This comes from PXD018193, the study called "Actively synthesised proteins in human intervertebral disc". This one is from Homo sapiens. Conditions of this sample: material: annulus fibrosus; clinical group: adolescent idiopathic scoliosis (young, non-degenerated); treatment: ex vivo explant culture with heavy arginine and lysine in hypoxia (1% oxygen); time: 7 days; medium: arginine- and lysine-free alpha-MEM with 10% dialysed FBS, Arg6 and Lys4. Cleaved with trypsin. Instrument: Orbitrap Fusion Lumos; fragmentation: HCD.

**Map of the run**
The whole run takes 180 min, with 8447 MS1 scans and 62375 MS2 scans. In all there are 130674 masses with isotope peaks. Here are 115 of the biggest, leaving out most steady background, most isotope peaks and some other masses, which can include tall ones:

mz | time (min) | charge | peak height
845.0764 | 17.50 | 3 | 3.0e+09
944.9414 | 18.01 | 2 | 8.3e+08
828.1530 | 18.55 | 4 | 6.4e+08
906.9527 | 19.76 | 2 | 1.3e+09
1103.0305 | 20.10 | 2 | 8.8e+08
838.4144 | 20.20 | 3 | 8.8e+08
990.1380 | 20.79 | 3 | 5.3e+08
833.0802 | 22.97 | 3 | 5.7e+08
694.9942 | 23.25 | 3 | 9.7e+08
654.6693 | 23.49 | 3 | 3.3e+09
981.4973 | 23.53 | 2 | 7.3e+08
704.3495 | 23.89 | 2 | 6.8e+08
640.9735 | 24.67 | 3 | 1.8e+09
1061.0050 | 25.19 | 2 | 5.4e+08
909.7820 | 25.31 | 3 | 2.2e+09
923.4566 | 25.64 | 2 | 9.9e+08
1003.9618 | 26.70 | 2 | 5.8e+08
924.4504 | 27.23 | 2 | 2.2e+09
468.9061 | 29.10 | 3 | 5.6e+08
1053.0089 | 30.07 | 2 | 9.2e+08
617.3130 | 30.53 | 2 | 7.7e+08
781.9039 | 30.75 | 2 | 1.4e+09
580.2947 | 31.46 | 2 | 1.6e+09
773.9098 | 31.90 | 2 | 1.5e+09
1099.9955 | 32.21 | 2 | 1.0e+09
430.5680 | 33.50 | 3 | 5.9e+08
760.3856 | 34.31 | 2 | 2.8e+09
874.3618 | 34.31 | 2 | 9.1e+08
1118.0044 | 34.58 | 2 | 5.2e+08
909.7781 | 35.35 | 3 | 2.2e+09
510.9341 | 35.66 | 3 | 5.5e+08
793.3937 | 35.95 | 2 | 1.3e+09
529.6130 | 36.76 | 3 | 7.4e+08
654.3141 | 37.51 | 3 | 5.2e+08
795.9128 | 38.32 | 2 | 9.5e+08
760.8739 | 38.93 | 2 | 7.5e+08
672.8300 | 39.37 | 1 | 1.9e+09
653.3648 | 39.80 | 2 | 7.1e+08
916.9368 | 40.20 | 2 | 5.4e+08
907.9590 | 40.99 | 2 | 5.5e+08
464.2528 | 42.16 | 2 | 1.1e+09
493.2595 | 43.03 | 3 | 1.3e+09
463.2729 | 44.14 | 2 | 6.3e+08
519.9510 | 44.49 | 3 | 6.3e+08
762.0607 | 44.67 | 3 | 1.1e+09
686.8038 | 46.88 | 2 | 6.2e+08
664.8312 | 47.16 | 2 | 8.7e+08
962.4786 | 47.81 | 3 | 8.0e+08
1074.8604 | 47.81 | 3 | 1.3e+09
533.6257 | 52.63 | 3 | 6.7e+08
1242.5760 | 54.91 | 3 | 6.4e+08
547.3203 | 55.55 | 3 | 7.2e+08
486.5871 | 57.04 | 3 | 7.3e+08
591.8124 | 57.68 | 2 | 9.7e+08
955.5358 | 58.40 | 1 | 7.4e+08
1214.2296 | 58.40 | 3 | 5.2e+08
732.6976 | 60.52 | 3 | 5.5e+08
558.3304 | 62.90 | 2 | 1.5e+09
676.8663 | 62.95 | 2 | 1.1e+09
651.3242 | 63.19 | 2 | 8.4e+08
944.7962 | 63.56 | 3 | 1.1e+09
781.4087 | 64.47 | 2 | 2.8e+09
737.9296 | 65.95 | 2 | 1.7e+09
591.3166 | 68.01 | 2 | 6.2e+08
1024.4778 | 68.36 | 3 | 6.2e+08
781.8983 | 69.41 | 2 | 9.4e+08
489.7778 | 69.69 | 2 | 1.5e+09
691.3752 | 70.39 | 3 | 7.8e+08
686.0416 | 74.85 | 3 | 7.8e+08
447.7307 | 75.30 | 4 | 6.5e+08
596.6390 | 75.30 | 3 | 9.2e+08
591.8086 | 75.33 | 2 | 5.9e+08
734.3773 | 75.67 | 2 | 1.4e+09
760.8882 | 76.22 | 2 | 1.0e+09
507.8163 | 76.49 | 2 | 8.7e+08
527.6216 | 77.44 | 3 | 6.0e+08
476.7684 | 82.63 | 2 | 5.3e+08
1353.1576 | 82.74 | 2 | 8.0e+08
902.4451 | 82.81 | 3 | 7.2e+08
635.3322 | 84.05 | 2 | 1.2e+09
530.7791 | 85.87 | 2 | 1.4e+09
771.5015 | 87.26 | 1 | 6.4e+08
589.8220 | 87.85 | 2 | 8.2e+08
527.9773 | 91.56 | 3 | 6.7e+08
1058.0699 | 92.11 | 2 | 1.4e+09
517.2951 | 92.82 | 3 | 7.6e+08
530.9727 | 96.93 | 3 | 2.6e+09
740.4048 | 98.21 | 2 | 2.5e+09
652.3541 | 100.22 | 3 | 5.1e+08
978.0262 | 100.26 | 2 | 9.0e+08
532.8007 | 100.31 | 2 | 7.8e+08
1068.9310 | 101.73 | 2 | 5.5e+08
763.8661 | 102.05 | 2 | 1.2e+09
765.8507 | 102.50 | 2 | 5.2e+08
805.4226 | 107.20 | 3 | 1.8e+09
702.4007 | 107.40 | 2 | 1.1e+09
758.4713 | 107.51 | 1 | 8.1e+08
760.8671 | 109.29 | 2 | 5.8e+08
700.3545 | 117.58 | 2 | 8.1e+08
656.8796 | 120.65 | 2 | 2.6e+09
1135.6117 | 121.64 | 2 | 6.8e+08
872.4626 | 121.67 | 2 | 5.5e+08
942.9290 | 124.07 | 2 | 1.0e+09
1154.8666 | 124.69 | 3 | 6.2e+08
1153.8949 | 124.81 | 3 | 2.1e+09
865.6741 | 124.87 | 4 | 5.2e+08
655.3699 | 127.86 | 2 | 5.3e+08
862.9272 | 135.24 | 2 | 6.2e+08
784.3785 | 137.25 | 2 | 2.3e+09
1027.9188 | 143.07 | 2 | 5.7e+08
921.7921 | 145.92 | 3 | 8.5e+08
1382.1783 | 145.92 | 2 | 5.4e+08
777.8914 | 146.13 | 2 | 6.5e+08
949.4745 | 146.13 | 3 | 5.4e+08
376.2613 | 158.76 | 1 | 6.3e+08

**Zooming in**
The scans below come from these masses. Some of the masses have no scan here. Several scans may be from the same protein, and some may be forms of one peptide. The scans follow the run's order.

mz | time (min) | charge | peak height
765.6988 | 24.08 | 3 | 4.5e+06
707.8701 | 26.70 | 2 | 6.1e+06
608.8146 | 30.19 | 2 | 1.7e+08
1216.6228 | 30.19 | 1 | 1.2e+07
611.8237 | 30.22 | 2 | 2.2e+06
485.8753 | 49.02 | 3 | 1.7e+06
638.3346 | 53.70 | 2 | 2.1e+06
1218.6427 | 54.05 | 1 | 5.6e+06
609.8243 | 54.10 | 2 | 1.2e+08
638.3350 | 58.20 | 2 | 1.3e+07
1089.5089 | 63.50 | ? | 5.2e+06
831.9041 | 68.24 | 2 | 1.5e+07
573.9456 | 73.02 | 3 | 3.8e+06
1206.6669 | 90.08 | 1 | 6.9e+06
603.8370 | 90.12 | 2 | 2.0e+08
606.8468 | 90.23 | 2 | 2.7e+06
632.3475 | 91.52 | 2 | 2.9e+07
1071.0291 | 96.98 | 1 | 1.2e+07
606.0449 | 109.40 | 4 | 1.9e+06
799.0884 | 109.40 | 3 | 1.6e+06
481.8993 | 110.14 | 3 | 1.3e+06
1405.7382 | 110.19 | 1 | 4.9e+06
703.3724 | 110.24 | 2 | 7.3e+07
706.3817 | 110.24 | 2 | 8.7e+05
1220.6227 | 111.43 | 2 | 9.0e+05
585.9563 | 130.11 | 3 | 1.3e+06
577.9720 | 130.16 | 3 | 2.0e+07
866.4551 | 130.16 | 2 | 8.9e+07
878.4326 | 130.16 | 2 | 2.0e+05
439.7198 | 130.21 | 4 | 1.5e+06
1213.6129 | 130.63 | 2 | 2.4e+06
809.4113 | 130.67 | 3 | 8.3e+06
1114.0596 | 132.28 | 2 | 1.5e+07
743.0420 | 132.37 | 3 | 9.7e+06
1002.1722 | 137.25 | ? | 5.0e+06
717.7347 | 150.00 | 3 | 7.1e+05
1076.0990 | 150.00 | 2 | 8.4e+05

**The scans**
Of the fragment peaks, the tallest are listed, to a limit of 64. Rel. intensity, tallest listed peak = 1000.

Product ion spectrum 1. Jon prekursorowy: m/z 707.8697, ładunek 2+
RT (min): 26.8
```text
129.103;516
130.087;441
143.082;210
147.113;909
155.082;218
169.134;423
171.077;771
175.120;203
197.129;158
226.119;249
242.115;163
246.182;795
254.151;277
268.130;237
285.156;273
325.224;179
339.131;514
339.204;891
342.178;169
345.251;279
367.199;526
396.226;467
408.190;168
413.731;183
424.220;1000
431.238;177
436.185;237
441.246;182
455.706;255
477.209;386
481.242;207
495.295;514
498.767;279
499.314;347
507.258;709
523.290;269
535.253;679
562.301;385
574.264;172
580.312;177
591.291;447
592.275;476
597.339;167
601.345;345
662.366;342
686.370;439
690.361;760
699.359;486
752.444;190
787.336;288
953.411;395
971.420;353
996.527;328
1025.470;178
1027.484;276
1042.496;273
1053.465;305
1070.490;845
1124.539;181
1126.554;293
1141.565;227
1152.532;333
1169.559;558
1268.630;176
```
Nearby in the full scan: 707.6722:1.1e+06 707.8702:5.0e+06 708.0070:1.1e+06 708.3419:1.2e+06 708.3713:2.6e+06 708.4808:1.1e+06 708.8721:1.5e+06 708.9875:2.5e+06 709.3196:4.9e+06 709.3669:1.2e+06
Match: [Carbamyl]-SGDDVRNPSVVVK 0.30
From: Collagen alpha-3(VI) chain (COL6A3, P12111), if the peptide is right
Annotation:
- 147.11: y1
- 246.18: y2
- 345.25: y3
- 499.31: y9(2+)
- 787.34: b7
- 971.42: b9
- 1070.49: b10
- 1169.56: b11
- 1268.63: b12
- 129.10: y1-H2O
- 130.09: y1-NH3
- 953.41: b9-H2O
- 477.21: b9-H2O(2+)
- 1053.47: b10-NH3
- 1152.53: b11-NH3
- 1042.50: a10
- 1141.57: a11
- 699.36: parent-NH3(2+)

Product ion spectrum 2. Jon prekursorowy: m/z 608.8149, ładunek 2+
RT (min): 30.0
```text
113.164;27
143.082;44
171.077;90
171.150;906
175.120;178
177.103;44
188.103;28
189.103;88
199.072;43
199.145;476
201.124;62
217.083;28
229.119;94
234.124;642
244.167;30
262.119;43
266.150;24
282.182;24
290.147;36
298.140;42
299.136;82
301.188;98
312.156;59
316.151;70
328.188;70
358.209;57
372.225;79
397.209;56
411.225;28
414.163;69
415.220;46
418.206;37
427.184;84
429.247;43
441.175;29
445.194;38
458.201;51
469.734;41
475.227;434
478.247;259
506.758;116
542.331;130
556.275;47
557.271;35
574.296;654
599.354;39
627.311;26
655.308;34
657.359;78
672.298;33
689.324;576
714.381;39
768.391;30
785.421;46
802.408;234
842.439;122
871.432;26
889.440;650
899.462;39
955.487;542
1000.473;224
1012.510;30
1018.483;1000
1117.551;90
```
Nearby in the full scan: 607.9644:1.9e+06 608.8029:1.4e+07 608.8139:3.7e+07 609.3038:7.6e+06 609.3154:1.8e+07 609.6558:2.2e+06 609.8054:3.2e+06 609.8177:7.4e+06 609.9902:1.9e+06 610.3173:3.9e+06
Match: VVESLDVGQDR 0.99
From: Collagen alpha-3(VI) chain (COL6A3, P12111)
Annotation:
- 175.12: y1
- 290.15: y2
- 418.21: y3
- 475.23: y4
- 574.30: y5
- 689.32: y6
- 802.41: y7
- 889.44: y8
- 1018.48: y9
- 1117.55: y10
- 199.15: b2
- 328.19: b3
- 415.22: b4
- 458.20: y4-NH3
- 557.27: y5-NH3
- 672.30: y6-NH3
- 871.43: y8-H2O
- 1000.47: y9-H2O
- 397.21: b4-H2O
- 171.15: a2
- 199.07: internal-ES-H2O
- 201.12: internal-SL
- 217.08: internal-ES
- 229.12: internal-VE
- 298.14: internal-VES-H2O
- 316.15: internal-VES
- 445.19: internal-ESLD

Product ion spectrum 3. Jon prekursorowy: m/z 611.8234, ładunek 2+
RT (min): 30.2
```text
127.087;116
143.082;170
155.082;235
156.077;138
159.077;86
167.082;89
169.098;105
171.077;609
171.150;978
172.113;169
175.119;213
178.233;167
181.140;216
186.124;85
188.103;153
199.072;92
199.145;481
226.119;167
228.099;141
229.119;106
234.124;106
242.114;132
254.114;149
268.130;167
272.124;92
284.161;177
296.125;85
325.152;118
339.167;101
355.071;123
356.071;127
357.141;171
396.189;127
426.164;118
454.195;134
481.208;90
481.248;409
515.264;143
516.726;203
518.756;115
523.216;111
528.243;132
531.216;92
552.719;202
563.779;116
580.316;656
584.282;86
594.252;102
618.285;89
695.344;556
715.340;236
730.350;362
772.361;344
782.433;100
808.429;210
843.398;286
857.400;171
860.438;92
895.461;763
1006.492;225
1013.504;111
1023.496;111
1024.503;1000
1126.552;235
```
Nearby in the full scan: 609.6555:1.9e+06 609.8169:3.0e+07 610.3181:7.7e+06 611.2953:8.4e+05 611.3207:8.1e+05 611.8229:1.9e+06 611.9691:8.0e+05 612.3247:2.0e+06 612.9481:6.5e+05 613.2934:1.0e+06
Relative to scan 2, this peptide measures about 6.02 Da heavier. The peaks in common include scan 2's b2. Moved by the same mass: scan 2's y1 to 181.14, y4 to 481.25, y5 to 580.32, y6 to 695.34, y7 to 808.43.
Match: VVESLDVGQDR[Label:13C(6)] 0.99
From: Collagen alpha-3(VI) chain (COL6A3, P12111)
Annotation:
- 181.14: y1
- 481.25: y4
- 580.32: y5
- 695.34: y6
- 808.43: y7
- 895.46: y8
- 1024.50: y9
- 199.15: b2
- 339.17: y6-H2O(2+)
- 1006.49: y9-H2O
- 171.15: a2
- 229.12: internal-VE
- 272.12: internal-DVG

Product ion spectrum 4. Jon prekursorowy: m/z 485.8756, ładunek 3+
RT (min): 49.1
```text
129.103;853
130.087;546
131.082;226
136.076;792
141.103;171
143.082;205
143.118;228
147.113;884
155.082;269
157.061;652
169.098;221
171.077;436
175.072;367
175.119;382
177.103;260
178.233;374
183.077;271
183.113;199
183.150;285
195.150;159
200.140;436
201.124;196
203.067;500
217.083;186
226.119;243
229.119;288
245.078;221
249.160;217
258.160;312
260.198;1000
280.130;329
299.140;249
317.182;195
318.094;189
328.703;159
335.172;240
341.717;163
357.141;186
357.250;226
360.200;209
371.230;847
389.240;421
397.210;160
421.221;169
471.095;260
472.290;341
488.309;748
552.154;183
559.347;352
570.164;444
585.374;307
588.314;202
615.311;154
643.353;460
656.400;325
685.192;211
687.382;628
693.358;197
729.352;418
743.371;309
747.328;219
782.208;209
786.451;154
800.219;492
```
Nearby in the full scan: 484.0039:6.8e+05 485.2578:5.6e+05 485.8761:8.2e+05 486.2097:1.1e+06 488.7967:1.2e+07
Match: SDDEVDDPAVELK and an aluminium ion in place of three protons (+23.958 Da), position not fixed by the fragments 0.90
From: Collagen alpha-3(VI) chain (COL6A3, P12111)
Annotation:
- 147.11: y1
- 260.20: y2
- 389.24: y3
- 488.31: y4
- 559.35: y5
- 656.40: y6
- 328.70: y6(2+)
- 203.07: b2
- 318.09: b3
- 471.10: b4
- 570.16: b5
- 685.19: b6
- 800.22: b7
- 129.10: y1-H2O
- 130.09: y1-NH3
- 371.23: y3-H2O
- 552.15: b5-H2O
- 782.21: b7-H2O
- 175.07: a2
- 397.21: internal-PAVE

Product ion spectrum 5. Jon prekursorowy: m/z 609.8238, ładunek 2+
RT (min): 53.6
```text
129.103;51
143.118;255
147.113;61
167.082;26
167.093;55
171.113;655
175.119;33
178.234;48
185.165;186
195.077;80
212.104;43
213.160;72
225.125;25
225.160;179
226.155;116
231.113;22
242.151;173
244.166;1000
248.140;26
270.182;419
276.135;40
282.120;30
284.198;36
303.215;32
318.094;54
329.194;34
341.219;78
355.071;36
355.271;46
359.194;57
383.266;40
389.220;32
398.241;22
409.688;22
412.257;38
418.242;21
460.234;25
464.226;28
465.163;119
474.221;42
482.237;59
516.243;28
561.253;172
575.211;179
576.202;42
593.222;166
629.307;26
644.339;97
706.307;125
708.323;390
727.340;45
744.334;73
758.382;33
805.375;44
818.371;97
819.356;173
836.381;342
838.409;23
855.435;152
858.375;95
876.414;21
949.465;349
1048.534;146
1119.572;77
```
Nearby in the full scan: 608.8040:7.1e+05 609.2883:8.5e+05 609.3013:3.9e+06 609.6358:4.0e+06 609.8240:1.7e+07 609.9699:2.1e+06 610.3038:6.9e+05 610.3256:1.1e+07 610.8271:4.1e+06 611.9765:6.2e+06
Match: VAVIQFSDDPK 0.99
From: Collagen alpha-3(VI) chain (COL6A3, P12111)
Annotation:
- 147.11: y1
- 244.17: y2
- 359.19: y3
- 474.22: y4
- 561.25: y5
- 708.32: y6
- 836.38: y7
- 949.47: y8
- 1048.53: y9
- 1119.57: y10
- 171.11: b2
- 270.18: b3
- 383.27: b4
- 129.10: y1-H2O
- 226.16: y2-H2O
- 818.37: y7-H2O
- 819.36: y7-NH3
- 409.69: y7-H2O(2+)
- 143.12: a2
- 355.27: a4
- 185.17: internal-VI-CO
- 213.16: internal-VI
- 242.15: internal-IQ
- 248.14: internal-QF-CO
- 276.14: internal-QF
- 284.20: internal-AVI
- 318.09: internal-SDD
- 341.22: internal-VIQ
- 389.22: internal-IQF
- 412.26: internal-AVIQ
- 465.16: internal-FSDD

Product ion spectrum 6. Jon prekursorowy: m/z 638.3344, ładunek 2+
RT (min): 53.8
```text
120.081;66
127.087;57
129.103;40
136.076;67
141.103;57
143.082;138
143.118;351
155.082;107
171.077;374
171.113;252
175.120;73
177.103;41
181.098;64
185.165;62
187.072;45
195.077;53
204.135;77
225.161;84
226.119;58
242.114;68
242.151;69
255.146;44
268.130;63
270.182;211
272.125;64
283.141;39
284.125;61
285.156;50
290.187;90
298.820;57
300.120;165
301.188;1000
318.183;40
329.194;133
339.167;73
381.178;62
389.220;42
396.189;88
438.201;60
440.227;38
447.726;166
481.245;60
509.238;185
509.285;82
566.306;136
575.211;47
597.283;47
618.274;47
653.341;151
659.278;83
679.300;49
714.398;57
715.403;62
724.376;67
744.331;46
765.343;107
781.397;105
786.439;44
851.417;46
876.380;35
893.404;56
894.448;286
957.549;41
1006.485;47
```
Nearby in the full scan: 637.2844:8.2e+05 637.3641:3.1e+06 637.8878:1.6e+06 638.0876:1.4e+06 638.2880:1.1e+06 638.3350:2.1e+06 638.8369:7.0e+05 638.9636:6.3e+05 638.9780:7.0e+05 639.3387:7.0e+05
Match: no reliable match

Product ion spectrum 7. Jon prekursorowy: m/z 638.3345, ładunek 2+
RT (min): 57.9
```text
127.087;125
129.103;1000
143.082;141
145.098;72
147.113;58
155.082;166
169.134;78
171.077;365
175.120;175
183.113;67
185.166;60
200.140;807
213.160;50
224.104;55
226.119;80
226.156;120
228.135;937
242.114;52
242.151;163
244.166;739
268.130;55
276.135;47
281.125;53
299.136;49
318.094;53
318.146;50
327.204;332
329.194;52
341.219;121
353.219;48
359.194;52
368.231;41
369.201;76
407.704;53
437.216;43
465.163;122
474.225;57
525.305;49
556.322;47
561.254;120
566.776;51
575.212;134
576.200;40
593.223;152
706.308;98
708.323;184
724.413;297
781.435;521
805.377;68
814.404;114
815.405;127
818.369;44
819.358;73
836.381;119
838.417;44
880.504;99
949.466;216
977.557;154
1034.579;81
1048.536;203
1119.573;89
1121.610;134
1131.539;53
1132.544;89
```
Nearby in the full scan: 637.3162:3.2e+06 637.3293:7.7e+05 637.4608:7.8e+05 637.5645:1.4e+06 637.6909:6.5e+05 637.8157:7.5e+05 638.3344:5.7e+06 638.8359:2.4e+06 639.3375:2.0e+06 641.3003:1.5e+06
Relative to scan 5, this peptide measures about 57.02 Da heavier. Shared peaks include that scan's y3, y4, y5, y6, y7, y8, y9 and y10. Shifted by that mass: that scan's b2 to 228.14, b3 to 327.20.
Match: [Carbamidomethyl]-VAVIQFSDDPK 0.85
From: Collagen alpha-3(VI) chain (COL6A3, P12111)
Annotation:
- 147.11: y1
- 244.17: y2
- 359.19: y3
- 474.23: y4
- 561.25: y5
- 708.32: y6
- 836.38: y7
- 949.47: y8
- 1048.54: y9
- 1119.57: y10
- 228.14: b2
- 327.20: b3
- 226.16: y2-H2O
- 818.37: y7-H2O
- 819.36: y7-NH3
- 129.10: a1
- 200.14: a2
- 185.17: internal-VI-CO
- 213.16: internal-VI
- 242.15: internal-IQ
- 276.14: internal-QF
- 318.09: internal-SDD
- 341.22: internal-VIQ
- 465.16: internal-FSDD

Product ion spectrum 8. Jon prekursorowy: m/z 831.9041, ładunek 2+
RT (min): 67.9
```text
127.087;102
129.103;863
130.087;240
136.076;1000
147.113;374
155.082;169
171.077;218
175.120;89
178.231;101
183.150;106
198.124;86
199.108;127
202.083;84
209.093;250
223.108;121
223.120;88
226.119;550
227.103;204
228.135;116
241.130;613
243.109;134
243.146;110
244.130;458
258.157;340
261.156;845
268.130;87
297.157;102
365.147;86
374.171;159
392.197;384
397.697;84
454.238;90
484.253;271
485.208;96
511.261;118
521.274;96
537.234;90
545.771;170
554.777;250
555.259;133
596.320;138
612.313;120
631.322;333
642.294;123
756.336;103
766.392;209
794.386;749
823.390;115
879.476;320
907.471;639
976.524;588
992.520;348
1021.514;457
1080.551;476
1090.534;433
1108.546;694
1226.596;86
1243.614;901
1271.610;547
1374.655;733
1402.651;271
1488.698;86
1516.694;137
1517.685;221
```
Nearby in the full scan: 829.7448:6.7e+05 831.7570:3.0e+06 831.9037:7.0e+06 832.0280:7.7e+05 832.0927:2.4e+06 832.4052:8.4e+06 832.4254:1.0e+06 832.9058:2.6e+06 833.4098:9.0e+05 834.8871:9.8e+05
Match: TRPEFYLNSYMNK 0.99
From: Collagen alpha-3(VI) chain (COL6A3, P12111)
Annotation:
- 147.11: y1
- 261.16: y2
- 392.20: y3
- 555.26: y4
- 642.29: y5
- 756.34: y6
- 258.16: b2
- 484.25: b4
- 631.32: b5
- 794.39: b6
- 397.70: b6(2+)
- 907.47: b7
- 454.24: b7(2+)
- 1021.51: b8
- 511.26: b8(2+)
- 1108.55: b9
- 554.78: b9(2+)
- 1271.61: b10
- 1402.65: b11
- 1516.69: b12
- 129.10: y1-H2O
- 130.09: y1-NH3
- 243.15: y2-H2O
- 244.13: y2-NH3
- 241.13: b2-NH3
- 1090.53: b9-H2O
- 545.77: b9-H2O(2+)
- 766.39: a6
- 879.48: a7
- 1080.55: a9
- 1243.61: a10
- 1374.66: a11
- 1488.70: a12
- 823.39: parent-NH3(2+)
- 199.11: internal-PE-CO
- 202.08: internal-NS
- 209.09: internal-PE-H2O
- 227.10: internal-PE
- 228.14: internal-LN
- 365.15: internal-NSY
- 374.17: internal-PEF
- 537.23: internal-PEFY
- 136.08: imm. Y
- 1517.69: b12 iso1

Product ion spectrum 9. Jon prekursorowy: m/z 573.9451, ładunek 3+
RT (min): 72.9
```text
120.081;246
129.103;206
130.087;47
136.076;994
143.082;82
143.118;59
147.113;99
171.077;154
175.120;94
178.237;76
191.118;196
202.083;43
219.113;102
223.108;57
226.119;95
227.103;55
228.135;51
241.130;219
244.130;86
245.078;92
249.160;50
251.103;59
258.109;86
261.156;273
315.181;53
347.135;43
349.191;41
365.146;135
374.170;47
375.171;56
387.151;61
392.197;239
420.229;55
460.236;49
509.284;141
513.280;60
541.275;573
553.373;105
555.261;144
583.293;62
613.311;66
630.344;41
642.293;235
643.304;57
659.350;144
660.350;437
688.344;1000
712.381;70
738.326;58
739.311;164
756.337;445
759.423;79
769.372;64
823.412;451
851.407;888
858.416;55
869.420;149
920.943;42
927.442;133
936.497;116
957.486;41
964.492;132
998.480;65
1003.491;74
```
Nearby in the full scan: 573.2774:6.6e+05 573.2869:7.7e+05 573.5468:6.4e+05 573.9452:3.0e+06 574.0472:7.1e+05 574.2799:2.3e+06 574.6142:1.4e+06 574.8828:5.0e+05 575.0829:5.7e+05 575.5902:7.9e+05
Against scan 8, the neutral mass is about 57.02 Da heavier. Recurring here: that scan's y1, y2, y3, y4, y5 and y6. Shifted by that mass: scan 8's b2 to 315.18, b4 to 541.28, b5 to 688.34, b6 to 851.41, b7 to 964.49.
Match: [Carbamidomethyl]-TRPEFYLNSYMNK 0.55; else TRPE[Carbamidomethyl]FYLNSYMNK 0.10
From: Collagen alpha-3(VI) chain (COL6A3, P12111), if the peptide is right
Annotation under the best match:
- 147.11: y1
- 261.16: y2
- 392.20: y3
- 555.26: y4
- 642.29: y5
- 756.34: y6
- 869.42: y7
- 315.18: b2
- 541.28: b4
- 688.34: b5
- 851.41: b6
- 964.49: b7
- 583.29: b9(2+)
- 129.10: y1-H2O
- 130.09: y1-NH3
- 244.13: y2-NH3
- 375.17: y3-NH3
- 738.33: y6-H2O
- 739.31: y6-NH3
- 513.28: a4
- 660.35: a5
- 823.41: a6
- 936.50: a7
- 202.08: internal-NS
- 223.11: internal-SY-CO
- 227.10: internal-PE
- 228.14: internal-LN
- 251.10: internal-SY
- 347.14: internal-NSY-H2O
- 365.15: internal-NSY
- 374.17: internal-PEF
- 120.08: imm. F
- 136.08: imm. Y

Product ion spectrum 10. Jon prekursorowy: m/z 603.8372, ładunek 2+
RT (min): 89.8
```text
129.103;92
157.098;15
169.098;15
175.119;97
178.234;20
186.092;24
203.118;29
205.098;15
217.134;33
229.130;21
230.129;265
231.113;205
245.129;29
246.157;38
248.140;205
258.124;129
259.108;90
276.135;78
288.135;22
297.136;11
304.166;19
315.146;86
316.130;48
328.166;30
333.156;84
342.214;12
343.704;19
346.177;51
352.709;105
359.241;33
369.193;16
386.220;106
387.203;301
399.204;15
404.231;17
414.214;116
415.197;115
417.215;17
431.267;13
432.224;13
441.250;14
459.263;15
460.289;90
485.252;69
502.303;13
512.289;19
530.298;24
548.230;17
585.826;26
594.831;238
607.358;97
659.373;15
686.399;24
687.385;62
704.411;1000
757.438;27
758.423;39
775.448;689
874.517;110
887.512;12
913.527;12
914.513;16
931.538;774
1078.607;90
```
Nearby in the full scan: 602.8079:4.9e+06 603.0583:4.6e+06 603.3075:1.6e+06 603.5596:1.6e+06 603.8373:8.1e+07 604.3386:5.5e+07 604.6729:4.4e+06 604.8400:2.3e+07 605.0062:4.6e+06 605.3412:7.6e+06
Match: QFGVAPFTIAR 0.99
From: Collagen alpha-3(VI) chain (COL6A3, P12111)
Annotation:
- 175.12: y1
- 246.16: y2
- 359.24: y3
- 460.29: y4
- 607.36: y5
- 704.41: y6
- 352.71: y6(2+)
- 775.45: y7
- 874.52: y8
- 931.54: y9
- 1078.61: y10
- 276.14: b2
- 333.16: b3
- 432.22: b4
- 229.13: y2-NH3
- 342.21: y3-NH3
- 686.40: y6-H2O
- 687.39: y6-NH3
- 343.70: y6-H2O(2+)
- 757.44: y7-H2O
- 758.42: y7-NH3
- 913.53: y9-H2O
- 914.51: y9-NH3
- 258.12: b2-H2O
- 259.11: b2-NH3
- 315.15: b3-H2O
- 316.13: b3-NH3
- 414.21: b4-H2O
- 415.20: b4-NH3
- 485.25: b5-H2O
- 248.14: a2
- 404.23: a4
- 594.83: parent-H2O(2+)
- 129.10: internal-GV-CO
- 157.10: internal-GV
- 169.10: internal-AP
- 205.10: internal-FG
- 217.13: internal-PF-CO
- 245.13: internal-PF
- 304.17: internal-FGV
- 328.17: internal-PFT-H2O
- 346.18: internal-PFT
- 417.22: internal-APFT
- 459.26: internal-PFTI
- 530.30: internal-PFTIA

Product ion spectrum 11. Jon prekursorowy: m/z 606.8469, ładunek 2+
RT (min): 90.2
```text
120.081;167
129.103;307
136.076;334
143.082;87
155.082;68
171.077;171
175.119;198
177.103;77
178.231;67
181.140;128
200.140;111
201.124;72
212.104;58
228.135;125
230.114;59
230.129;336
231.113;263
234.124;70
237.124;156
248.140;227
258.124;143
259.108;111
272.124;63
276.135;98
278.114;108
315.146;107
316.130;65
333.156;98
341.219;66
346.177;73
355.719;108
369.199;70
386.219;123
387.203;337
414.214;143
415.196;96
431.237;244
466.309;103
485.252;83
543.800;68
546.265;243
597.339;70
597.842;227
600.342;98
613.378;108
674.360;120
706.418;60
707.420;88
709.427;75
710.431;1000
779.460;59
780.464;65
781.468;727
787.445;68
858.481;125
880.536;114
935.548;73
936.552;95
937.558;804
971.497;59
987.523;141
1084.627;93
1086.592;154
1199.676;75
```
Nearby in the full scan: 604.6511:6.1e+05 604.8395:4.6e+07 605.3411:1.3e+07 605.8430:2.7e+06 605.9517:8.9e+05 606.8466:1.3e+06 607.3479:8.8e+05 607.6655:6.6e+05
Relative to scan 10, the neutral mass is about 6.02 Da heavier. The peaks in common include that scan's b2 and b3. Shifted by that mass, divided by the ion's charge: scan 10's y1 to 181.14, y4 to 466.31, y5 to 613.38, y6 to 710.43, y6(2+) to 355.72.
Match: QFGVAPFTIAR[Label:13C(6)] 0.99
From: Collagen alpha-3(VI) chain (COL6A3, P12111)
Annotation:
- 181.14: y1
- 466.31: y4
- 613.38: y5
- 710.43: y6
- 355.72: y6(2+)
- 781.47: y7
- 880.54: y8
- 937.56: y9
- 1084.63: y10
- 276.14: b2
- 333.16: b3
- 258.12: b2-H2O
- 259.11: b2-NH3
- 315.15: b3-H2O
- 316.13: b3-NH3
- 414.21: b4-H2O
- 415.20: b4-NH3
- 485.25: b5-H2O
- 248.14: a2
- 597.84: parent-H2O(2+)
- 228.14: internal-GVA
- 346.18: internal-PFT
- 120.08: imm. F

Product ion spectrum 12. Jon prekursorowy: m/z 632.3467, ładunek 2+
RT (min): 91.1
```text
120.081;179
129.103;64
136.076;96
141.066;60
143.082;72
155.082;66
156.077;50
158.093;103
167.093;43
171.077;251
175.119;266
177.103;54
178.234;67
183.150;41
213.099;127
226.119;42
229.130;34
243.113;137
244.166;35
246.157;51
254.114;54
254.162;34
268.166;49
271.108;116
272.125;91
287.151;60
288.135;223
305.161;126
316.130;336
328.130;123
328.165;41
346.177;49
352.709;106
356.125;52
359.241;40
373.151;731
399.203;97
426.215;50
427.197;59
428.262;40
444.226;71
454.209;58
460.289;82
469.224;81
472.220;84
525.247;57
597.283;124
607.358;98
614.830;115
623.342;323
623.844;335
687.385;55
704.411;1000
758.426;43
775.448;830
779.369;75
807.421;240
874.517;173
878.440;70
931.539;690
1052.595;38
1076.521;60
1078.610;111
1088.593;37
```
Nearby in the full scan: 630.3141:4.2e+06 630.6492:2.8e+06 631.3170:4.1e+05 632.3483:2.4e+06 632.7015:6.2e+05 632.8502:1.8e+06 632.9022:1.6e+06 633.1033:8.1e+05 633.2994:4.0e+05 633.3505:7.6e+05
Against scan 10, the neutral mass is about 57.02 Da heavier. The peaks in common include that scan's y4, y5, y6, y6(2+), y7, y8, y9 and y10.
Match: [Carbamidomethyl]-QFGVAPFTIAR 0.65
From: Collagen alpha-3(VI) chain (COL6A3, P12111), if the peptide is right
Annotation:
- 175.12: y1
- 246.16: y2
- 359.24: y3
- 460.29: y4
- 607.36: y5
- 704.41: y6
- 352.71: y6(2+)
- 775.45: y7
- 874.52: y8
- 931.54: y9
- 1078.61: y10
- 229.13: y2-NH3
- 687.39: y6-NH3
- 758.43: y7-NH3
- 316.13: b2-NH3
- 373.15: b3-NH3
- 472.22: b4-NH3
- 158.09: a1
- 305.16: a2
- 623.34: parent-H2O(2+)
- 268.17: internal-VAP
- 328.17: internal-PFT-H2O
- 346.18: internal-PFT
- 120.08: imm. F
- 623.84: parent-H2O(2+) iso1

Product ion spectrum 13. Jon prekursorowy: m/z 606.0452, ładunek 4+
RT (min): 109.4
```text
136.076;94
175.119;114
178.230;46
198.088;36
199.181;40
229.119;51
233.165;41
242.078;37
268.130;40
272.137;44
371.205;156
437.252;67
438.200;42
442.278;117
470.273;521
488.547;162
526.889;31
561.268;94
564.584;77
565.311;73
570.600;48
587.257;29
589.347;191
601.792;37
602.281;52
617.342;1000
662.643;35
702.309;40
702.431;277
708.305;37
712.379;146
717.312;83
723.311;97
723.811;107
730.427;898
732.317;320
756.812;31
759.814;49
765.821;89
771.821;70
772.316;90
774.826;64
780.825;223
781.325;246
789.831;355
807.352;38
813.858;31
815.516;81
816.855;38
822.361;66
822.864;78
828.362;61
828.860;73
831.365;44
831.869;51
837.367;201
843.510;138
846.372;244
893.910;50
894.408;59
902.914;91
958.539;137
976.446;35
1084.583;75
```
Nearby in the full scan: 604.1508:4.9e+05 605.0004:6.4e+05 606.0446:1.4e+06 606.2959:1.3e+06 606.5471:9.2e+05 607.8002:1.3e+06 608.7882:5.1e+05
Match: RDVVFLIDGSQSAGPEFQYVR + a calcium ion in place of two protons (+37.947 Da) (site open) 0.90
From: Collagen alpha-3(VI) chain (COL6A3, P12111)
Annotation:
- 175.12: y1
- 437.25: y3
- 565.31: y4
- 712.38: y5
- 732.32: y13(2+)
- 789.83: y14(2+)
- 846.37: y15(2+)
- 902.91: y16(2+)
- 976.45: y17(2+)
- 272.14: b2
- 371.21: b3
- 470.27: b4
- 617.34: b5
- 730.43: b6
- 843.51: b7
- 958.54: b8
- 587.26: y10-H2O(2+)
- 723.31: y13-H2O(2+)
- 780.83: y14-H2O(2+)
- 837.37: y15-H2O(2+)
- 893.91: y16-H2O(2+)
- 894.41: y16-NH3(2+)
- 1084.58: b10-H2O
- 442.28: a4
- 589.35: a5
- 702.43: a6
- 815.52: a7
- 601.79: parent-NH3(4+)
- 229.12: internal-ID
- 136.08: imm. Y
- 723.81: y13-H2O(2+) iso1
- 781.33: y14-H2O(2+) iso1

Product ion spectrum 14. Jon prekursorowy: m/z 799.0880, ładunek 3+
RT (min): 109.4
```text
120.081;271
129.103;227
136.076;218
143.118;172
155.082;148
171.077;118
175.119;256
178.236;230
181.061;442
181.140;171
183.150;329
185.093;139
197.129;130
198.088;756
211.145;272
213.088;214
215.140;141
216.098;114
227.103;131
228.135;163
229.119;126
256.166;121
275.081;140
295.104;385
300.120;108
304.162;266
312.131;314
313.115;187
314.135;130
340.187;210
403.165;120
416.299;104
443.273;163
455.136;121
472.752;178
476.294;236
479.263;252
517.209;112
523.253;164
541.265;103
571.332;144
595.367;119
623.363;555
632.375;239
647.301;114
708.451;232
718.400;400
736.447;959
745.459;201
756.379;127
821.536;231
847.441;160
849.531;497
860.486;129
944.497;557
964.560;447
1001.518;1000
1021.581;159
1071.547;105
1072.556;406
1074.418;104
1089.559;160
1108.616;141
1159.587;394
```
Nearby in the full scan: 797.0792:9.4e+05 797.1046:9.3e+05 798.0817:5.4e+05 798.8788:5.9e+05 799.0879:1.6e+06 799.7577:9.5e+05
Match: R[Label:13C(6)]DVVFLIDGSQSAGPEFQYVR[Label:13C(6)] 0.99
From: Collagen alpha-3(VI) chain (COL6A3, P12111)
Annotation:
- 181.14: y1
- 443.27: y3
- 571.33: y4
- 718.40: y5
- 847.44: y6
- 944.50: y7
- 472.75: y7(2+)
- 1001.52: y8
- 1072.56: y9
- 1159.59: y10
- 476.29: b4
- 623.36: b5
- 736.45: b6
- 849.53: b7
- 964.56: b8
- 1021.58: b9
- 1108.62: b10
- 595.37: a5
- 708.45: a6
- 821.54: a7
- 155.08: internal-GP
- 198.09: internal-SQ-H2O
- 216.10: internal-SQ
- 227.10: internal-PE
- 229.12: internal-ID
- 120.08: imm. F
- 136.08: imm. Y

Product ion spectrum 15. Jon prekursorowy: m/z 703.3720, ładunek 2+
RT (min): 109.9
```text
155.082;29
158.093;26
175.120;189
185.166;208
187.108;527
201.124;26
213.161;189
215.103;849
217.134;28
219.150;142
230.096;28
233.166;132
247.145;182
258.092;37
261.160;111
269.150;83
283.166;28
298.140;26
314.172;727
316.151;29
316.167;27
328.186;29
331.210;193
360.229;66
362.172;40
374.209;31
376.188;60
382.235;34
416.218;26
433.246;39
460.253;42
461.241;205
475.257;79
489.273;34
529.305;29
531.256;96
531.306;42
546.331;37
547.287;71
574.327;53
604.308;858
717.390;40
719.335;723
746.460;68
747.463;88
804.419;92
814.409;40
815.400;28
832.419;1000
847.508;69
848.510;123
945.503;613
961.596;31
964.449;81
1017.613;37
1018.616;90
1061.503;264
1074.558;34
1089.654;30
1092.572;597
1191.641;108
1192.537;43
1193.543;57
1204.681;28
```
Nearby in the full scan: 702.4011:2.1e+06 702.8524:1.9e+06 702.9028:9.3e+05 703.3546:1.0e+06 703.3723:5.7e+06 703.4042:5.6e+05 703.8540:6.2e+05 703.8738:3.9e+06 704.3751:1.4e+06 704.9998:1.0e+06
Match: DVVFLLDGSEGVR 0.99
From: Collagen alpha-3(VI) chain (COL6A3, P12111)
Annotation:
- 175.12: y1
- 331.21: y3
- 460.25: y4
- 547.29: y5
- 604.31: y6
- 719.34: y7
- 832.42: y8
- 945.50: y9
- 1092.57: y10
- 1191.64: y11
- 215.10: b2
- 314.17: b3
- 461.24: b4
- 574.33: b5
- 158.09: y1-NH3
- 814.41: y8-H2O
- 815.40: y8-NH3
- 1074.56: y10-H2O
- 187.11: a2
- 433.25: a4
- 546.33: a5
- 219.15: internal-VF-CO
- 233.17: internal-FL-CO
- 247.15: internal-VF
- 261.16: internal-FL
- 360.23: internal-VFL
- 489.27: internal-FLLD

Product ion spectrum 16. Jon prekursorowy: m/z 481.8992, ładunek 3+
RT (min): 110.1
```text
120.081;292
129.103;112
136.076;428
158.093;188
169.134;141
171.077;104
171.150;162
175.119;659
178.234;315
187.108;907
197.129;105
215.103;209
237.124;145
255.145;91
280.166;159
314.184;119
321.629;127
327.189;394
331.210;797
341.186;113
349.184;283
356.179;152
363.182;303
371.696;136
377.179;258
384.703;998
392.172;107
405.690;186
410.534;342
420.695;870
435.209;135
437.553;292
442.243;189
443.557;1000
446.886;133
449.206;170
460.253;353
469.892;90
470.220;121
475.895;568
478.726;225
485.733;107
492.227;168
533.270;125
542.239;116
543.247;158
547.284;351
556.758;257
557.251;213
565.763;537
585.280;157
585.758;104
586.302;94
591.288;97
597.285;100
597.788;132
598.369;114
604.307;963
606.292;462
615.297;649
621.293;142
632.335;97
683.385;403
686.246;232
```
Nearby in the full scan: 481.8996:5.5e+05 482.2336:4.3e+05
Relative to scan 15, this peptide measures about 37.95 Da heavier. The peaks in common include scan 15's b2, y1, y3, y4, y5 and y6.
Match: DVVFLLDGSEGVR plus a calcium ion in place of two protons (+37.947 Da), site not determined 0.90
From: Collagen alpha-3(VI) chain (COL6A3, P12111)
Annotation:
- 175.12: y1
- 331.21: y3
- 460.25: y4
- 547.28: y5
- 604.31: y6
- 492.23: y9(2+)
- 565.76: y10(2+)
- 615.30: y11(2+)
- 410.53: y11(3+)
- 443.56: y12(3+)
- 215.10: b2
- 158.09: y1-NH3
- 314.18: y3-NH3
- 442.24: y4-H2O
- 586.30: y6-H2O
- 556.76: y10-H2O(2+)
- 557.25: y10-NH3(2+)
- 606.29: y11-H2O(2+)
- 187.11: a2
- 475.90: parent-H2O(3+)
- 120.08: imm. F

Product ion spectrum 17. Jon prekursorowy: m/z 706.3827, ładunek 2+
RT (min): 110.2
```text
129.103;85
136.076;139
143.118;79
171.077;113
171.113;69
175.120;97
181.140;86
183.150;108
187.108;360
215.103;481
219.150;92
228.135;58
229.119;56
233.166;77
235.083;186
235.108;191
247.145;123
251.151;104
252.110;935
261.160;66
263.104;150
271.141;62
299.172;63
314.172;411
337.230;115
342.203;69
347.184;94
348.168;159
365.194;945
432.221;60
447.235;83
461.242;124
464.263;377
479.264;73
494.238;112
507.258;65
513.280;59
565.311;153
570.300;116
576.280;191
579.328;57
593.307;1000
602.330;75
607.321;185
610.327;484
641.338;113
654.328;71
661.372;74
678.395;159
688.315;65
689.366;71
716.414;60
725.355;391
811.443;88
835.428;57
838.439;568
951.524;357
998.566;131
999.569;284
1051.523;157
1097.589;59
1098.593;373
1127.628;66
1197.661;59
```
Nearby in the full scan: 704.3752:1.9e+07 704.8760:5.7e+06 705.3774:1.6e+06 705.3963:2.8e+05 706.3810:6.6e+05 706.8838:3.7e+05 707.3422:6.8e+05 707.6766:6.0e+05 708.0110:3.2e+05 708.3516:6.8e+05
Relative to scan 15, this peptide measures about 6.02 Da heavier. Recurring here: that scan's b2, b3 and b4. Shifted by that mass: scan 15's y1 to 181.14, y3 to 337.23, y6 to 610.33, y7 to 725.36, y8 to 838.44.
Match: DVVFLLDGSEGVR[Label:13C(6)] 0.99
From: Collagen alpha-3(VI) chain (COL6A3, P12111)
Annotation:
- 181.14: y1
- 337.23: y3
- 610.33: y6
- 725.36: y7
- 838.44: y8
- 951.52: y9
- 1098.59: y10
- 1197.66: y11
- 215.10: b2
- 314.17: b3
- 461.24: b4
- 593.31: y6-NH3
- 187.11: a2
- 219.15: internal-VF-CO
- 229.12: internal-LD
- 233.17: internal-FL-CO
- 247.15: internal-VF
- 261.16: internal-FL
- 342.20: internal-LLD

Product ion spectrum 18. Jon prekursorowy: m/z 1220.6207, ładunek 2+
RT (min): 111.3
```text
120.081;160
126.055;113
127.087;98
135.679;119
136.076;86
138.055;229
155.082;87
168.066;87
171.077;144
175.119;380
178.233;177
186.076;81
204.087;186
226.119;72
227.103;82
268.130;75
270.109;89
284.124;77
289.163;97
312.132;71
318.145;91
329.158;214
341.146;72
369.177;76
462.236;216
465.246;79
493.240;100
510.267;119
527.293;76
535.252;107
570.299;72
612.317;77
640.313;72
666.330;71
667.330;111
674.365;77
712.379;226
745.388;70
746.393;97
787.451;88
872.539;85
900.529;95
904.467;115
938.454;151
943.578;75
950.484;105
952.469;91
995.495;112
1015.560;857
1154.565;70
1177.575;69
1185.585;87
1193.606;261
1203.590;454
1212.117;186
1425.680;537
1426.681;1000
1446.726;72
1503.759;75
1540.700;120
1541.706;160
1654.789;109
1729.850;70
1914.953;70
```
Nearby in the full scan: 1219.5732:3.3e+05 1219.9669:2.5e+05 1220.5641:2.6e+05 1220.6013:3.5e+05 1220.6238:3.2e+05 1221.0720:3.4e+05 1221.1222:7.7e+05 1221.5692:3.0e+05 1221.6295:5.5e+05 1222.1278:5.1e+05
Match: [Carbamidomethyl]-RDVVFLIDGSQSAGPEFQYVR 0.65; else RD[Carbamidomethyl]VVFLIDGSQSAGPEFQYVR 0.05
From: Collagen alpha-3(VI) chain (COL6A3, P12111), if the peptide is right
Annotation under the best match:
- 175.12: y1
- 712.38: y5
- 995.50: y8
- 1425.68: y13
- 1540.70: y14
- 329.16: b2
- 527.29: b4
- 674.37: b5
- 787.45: b6
- 900.53: b7
- 1015.56: b8
- 312.13: b2-NH3
- 510.27: b4-NH3
- 872.54: a7
- 1212.12: parent-NH3(2+)
- 226.12: internal-AGP
- 284.12: internal-GPE
- 120.08: imm. F
- 136.08: imm. Y
- 1541.71: y14 iso1

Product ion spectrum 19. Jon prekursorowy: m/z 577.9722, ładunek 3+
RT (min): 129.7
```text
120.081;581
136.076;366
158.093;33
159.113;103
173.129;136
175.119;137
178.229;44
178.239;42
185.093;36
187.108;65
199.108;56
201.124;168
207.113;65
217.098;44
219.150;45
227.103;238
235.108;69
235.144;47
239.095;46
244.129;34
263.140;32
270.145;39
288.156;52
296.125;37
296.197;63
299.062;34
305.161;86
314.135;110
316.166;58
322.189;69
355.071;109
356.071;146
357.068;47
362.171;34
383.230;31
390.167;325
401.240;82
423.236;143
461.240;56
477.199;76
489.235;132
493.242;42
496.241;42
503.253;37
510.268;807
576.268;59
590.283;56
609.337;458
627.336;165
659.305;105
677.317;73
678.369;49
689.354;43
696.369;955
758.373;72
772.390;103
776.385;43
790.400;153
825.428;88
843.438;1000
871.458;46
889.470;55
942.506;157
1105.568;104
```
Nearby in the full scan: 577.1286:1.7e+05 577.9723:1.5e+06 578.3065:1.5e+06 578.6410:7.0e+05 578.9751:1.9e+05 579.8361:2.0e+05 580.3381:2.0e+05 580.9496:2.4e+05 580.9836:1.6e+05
Match: ISLSPEYVFSVSTFR 0.99
From: Collagen alpha-3(VI) chain (COL6A3, P12111)
Annotation:
- 175.12: y1
- 322.19: y2
- 423.24: y3
- 510.27: y4
- 609.34: y5
- 696.37: y6
- 843.44: y7
- 942.51: y8
- 1105.57: y9
- 201.12: b2
- 401.24: b4
- 627.34: b6
- 790.40: b7
- 889.47: b8
- 158.09: y1-NH3
- 305.16: y2-NH3
- 493.24: y4-NH3
- 825.43: y7-H2O
- 296.20: b3-H2O
- 383.23: b4-H2O
- 772.39: b7-H2O
- 871.46: b8-H2O
- 173.13: a2
- 159.11: internal-SV-CO
- 185.09: internal-SP
- 187.11: internal-SV
- 199.11: internal-PE-CO
- 207.11: internal-FS-CO
- 217.10: internal-FS-H2O
- 227.10: internal-PE
- 235.11: internal-FS
- 235.14: internal-YV-CO
- 263.14: internal-YV
- 270.15: internal-SLS-H2O
- 288.16: internal-SLS
- 296.13: internal-SPE-H2O
- 314.14: internal-SPE
- 390.17: internal-PEY
- 477.20: internal-SPEY
- 489.24: internal-PEYV
- 120.08: imm. F
- 136.08: imm. Y

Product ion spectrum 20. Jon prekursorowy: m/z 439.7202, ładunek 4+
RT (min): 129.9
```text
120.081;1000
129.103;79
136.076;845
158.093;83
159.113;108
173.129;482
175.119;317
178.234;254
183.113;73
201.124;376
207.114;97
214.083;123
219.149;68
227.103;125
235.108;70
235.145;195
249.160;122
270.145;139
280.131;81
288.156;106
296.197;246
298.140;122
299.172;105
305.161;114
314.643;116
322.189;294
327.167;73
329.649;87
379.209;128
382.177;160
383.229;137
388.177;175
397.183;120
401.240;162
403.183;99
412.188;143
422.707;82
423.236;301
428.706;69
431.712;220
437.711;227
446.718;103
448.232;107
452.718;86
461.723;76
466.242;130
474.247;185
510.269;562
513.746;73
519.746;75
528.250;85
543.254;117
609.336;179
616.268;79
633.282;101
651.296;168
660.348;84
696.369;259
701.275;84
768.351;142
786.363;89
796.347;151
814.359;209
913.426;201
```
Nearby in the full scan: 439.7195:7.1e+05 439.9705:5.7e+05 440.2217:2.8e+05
Against scan 19, the neutral mass is about 23.96 Da heavier. The peaks in common include scan 19's b2, b4, y1, y2, y3, y4, y5 and y6. Moved by the same mass: scan 19's b6 to 651.30, b7 to 814.36, b8 to 913.43.
Match: ISLSPEYVFSVSTFR with an aluminium ion in place of three protons (+23.958 Da) (unlocalised) 0.90
From: Collagen alpha-3(VI) chain (COL6A3, P12111)
Annotation:
- 175.12: y1
- 322.19: y2
- 423.24: y3
- 510.27: y4
- 609.34: y5
- 696.37: y6
- 201.12: b2
- 401.24: b4
- 651.30: b6
- 814.36: b7
- 913.43: b8
- 158.09: y1-NH3
- 305.16: y2-NH3
- 183.11: b2-H2O
- 296.20: b3-H2O
- 383.23: b4-H2O
- 633.28: b6-H2O
- 796.35: b7-H2O
- 173.13: a2
- 786.36: a7
- 207.11: internal-FS-CO
- 235.11: internal-FS
- 270.15: internal-SLS-H2O
- 288.16: internal-SLS
- 120.08: imm. F
- 136.08: imm. Y

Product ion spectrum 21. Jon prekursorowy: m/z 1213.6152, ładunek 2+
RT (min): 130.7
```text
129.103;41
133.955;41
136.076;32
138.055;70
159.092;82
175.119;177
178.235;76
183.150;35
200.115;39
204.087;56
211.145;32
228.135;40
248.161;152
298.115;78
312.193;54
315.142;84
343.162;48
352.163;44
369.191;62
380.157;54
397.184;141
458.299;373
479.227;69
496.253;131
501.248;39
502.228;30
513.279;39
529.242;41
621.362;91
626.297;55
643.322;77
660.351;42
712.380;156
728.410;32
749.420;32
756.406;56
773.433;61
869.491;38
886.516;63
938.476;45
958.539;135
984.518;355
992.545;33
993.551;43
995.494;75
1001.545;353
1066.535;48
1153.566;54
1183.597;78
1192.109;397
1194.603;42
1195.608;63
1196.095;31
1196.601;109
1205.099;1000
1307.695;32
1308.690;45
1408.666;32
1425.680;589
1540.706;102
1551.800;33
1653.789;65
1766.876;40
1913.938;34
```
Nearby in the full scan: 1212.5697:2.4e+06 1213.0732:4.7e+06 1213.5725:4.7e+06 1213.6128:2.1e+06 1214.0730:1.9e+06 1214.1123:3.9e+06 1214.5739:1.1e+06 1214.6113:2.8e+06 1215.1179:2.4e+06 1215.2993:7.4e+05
Match: [Carbamyl]-RDVVFLIDGSQSAGPEFQYVR 0.90
From: Collagen alpha-3(VI) chain (COL6A3, P12111)
Annotation:
- 175.12: y1
- 712.38: y5
- 938.48: y7
- 995.49: y8
- 1066.54: y9
- 1153.57: y10
- 1425.68: y13
- 1540.71: y14
- 1653.79: y15
- 1766.88: y16
- 1913.94: y17
- 200.12: b1
- 315.14: b2
- 513.28: b4
- 660.35: b5
- 773.43: b6
- 886.52: b7
- 1001.55: b8
- 298.12: b2-NH3
- 397.18: b3-NH3
- 496.25: b4-NH3
- 643.32: b5-NH3
- 756.41: b6-NH3
- 869.49: b7-NH3
- 984.52: b8-NH3
- 1205.10: parent-NH3(2+)
- 502.23: internal-PEFQ
- 136.08: imm. Y

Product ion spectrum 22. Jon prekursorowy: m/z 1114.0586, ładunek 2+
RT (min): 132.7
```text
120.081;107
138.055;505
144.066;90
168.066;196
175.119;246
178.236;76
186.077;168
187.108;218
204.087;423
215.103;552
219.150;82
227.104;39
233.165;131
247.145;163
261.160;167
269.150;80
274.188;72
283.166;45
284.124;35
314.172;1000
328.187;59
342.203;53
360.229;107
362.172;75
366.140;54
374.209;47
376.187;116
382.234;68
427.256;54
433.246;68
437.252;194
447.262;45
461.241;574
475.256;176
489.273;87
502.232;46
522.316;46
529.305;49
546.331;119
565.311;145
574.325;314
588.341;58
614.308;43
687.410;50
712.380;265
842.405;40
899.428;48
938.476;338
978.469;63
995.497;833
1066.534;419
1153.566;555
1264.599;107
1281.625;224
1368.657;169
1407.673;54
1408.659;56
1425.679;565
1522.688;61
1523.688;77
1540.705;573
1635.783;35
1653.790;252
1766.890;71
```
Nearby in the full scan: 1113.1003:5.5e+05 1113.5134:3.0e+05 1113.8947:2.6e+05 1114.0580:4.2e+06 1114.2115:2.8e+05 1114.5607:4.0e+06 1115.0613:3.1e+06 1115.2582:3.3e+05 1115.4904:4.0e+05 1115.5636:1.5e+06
Compared with scan 13, this peptide measures about 194.05 Da lighter. The peaks in common include scan 13's y1, y3, y4 and y5.
Match: DVVFLIDGSQSAGPEFQYVR 0.99
From: Collagen alpha-3(VI) chain (COL6A3, P12111)
Annotation:
- 175.12: y1
- 274.19: y2
- 437.25: y3
- 565.31: y4
- 712.38: y5
- 938.48: y7
- 995.50: y8
- 1066.53: y9
- 1153.57: y10
- 1281.63: y11
- 1368.66: y12
- 1425.68: y13
- 1540.71: y14
- 1653.79: y15
- 1766.89: y16
- 215.10: b2
- 314.17: b3
- 461.24: b4
- 574.33: b5
- 687.41: b6
- 978.47: y8-NH3
- 1264.60: y11-NH3
- 1407.67: y13-H2O
- 1408.66: y13-NH3
- 1522.69: y14-H2O
- 1523.69: y14-NH3
- 1635.78: y15-H2O
- 187.11: a2
- 433.25: a4
- 546.33: a5
- 219.15: internal-VF-CO
- 227.10: internal-PE
- 233.17: internal-FL-CO
- 247.15: internal-VF
- 261.16: internal-FL
- 284.12: internal-GPE
- 342.20: internal-LID
- 360.23: internal-VFL
- 489.27: internal-FLID
- 502.23: internal-PEFQ
- 120.08: imm. F

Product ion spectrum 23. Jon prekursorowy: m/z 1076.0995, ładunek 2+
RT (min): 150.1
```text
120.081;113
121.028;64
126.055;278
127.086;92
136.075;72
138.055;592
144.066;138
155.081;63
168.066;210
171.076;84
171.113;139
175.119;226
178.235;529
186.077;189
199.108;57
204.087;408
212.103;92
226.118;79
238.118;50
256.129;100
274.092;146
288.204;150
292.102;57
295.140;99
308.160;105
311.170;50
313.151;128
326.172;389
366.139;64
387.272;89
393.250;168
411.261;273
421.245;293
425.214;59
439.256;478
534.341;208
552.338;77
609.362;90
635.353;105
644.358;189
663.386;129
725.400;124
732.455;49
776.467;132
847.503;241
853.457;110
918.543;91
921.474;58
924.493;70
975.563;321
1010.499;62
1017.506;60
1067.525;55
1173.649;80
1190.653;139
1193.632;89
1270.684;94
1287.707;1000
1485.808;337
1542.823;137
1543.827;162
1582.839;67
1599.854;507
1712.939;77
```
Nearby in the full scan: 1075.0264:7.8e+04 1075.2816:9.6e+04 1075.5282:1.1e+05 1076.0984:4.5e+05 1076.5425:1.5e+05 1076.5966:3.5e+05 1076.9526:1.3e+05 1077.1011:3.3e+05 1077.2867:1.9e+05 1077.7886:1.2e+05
Match: [Gln->pyro-Glu]-QLTLLGGPTPNTGAALEFVLR 0.99
From: Collagen alpha-3(VI) chain (COL6A3, P12111)
Annotation:
- 175.12: y1
- 288.20: y2
- 387.27: y3
- 534.34: y4
- 663.39: y5
- 776.47: y6
- 847.50: y7
- 918.54: y8
- 975.56: y9
- 1190.65: y11
- 1287.71: y12
- 644.36: y12(2+)
- 1485.81: y14
- 1542.82: y15
- 1599.85: y16
- 1712.94: y17
- 326.17: b3
- 439.26: b4
- 552.34: b5
- 609.36: b6
- 1270.68: y12-NH3
- 635.35: y12-H2O(2+)
- 1582.84: y16-NH3
- 308.16: b3-H2O
- 421.25: b4-H2O
- 411.26: a4
- 127.09: internal-GP-CO
- 155.08: internal-GP
- 171.11: internal-LG
- 199.11: internal-PT
- 212.10: internal-PN
- 238.12: internal-GPT-H2O
- 256.13: internal-GPT
- 295.14: internal-TPN-H2O
- 313.15: internal-TPN
- 120.08: imm. F
- 1543.83: y15 iso1

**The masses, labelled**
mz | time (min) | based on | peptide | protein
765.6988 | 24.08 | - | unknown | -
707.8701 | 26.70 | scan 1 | [Carbamyl]-SGDDVRNPSVVVK (only a guess) | COL6A3, if the peptide is right
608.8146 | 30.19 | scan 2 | VVESLDVGQDR | COL6A3
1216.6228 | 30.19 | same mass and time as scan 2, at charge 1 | VVESLDVGQDR | COL6A3
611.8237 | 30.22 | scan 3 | VVESLDVGQDR[Label:13C(6)] | COL6A3
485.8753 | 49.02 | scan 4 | SDDEVDDPAVELK, carrying an aluminium ion in place of three protons (+23.958 Da) at an undetermined site | COL6A3
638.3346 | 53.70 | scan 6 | unknown | -
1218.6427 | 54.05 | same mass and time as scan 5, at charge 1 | VAVIQFSDDPK | COL6A3
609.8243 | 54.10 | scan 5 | VAVIQFSDDPK | COL6A3
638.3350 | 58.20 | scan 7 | [Carbamidomethyl]-VAVIQFSDDPK | COL6A3
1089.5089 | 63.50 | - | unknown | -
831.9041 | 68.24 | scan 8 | TRPEFYLNSYMNK | COL6A3
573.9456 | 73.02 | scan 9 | [Carbamidomethyl]-TRPEFYLNSYMNK (uncertain) | COL6A3, if the peptide is right
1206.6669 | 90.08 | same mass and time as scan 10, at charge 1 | QFGVAPFTIAR | COL6A3
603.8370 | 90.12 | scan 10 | QFGVAPFTIAR | COL6A3
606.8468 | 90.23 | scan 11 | QFGVAPFTIAR[Label:13C(6)] | COL6A3
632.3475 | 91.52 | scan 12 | [Carbamidomethyl]-QFGVAPFTIAR (uncertain) | COL6A3, if the peptide is right
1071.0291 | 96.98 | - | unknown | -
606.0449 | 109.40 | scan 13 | RDVVFLIDGSQSAGPEFQYVR and a calcium ion in place of two protons (+37.947 Da), position not fixed by the fragments | COL6A3
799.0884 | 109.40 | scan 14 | R[Label:13C(6)]DVVFLIDGSQSAGPEFQYVR[Label:13C(6)] | COL6A3
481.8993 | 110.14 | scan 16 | DVVFLLDGSEGVR, carrying a calcium ion in place of two protons (+37.947 Da) at an undetermined site | COL6A3
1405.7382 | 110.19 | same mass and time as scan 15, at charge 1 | DVVFLLDGSEGVR | COL6A3
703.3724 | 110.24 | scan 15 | DVVFLLDGSEGVR | COL6A3
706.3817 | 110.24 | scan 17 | DVVFLLDGSEGVR[Label:13C(6)] | COL6A3
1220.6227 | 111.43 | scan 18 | [Carbamidomethyl]-RDVVFLIDGSQSAGPEFQYVR (uncertain) | COL6A3, if the peptide is right
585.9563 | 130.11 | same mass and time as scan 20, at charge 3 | ISLSPEYVFSVSTFR with an aluminium ion in place of three protons (+23.958 Da); the site is not settled | COL6A3
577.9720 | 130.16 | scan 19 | ISLSPEYVFSVSTFR | COL6A3
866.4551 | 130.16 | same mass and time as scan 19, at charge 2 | ISLSPEYVFSVSTFR | COL6A3
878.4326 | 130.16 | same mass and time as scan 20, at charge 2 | ISLSPEYVFSVSTFR with an aluminium ion in place of three protons (+23.958 Da) (unlocalised) | COL6A3
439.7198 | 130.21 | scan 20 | ISLSPEYVFSVSTFR and an aluminium ion in place of three protons (+23.958 Da), position not fixed by the fragments | COL6A3
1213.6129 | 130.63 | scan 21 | [Carbamyl]-RDVVFLIDGSQSAGPEFQYVR | COL6A3
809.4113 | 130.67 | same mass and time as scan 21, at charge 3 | [Carbamyl]-RDVVFLIDGSQSAGPEFQYVR | COL6A3
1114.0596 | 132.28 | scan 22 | DVVFLIDGSQSAGPEFQYVR | COL6A3
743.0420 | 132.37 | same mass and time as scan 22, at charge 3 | DVVFLIDGSQSAGPEFQYVR | COL6A3
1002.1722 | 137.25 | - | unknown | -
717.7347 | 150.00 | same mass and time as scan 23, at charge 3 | [Gln->pyro-Glu]-QLTLLGGPTPNTGAALEFVLR | COL6A3
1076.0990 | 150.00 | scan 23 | [Gln->pyro-Glu]-QLTLLGGPTPNTGAALEFVLR | COL6A3

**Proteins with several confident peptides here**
- Scans 2, 3, 4, 5, 7, 8, 10, 11, 13, 14, 15, 16, 17, 19, 20, 21, 22 and 23: 10 peptides of Collagen alpha-3(VI) chain (COL6A3, P12111). These scans cover residues 1029-1041, 1054-1064, 1076-1088, 1097-1117, 1232-1252, 1271-1281, 1348-1371 and 1381-1395 of its 3177 residues. Scans 1, 9, 12 and 18 may belong here too.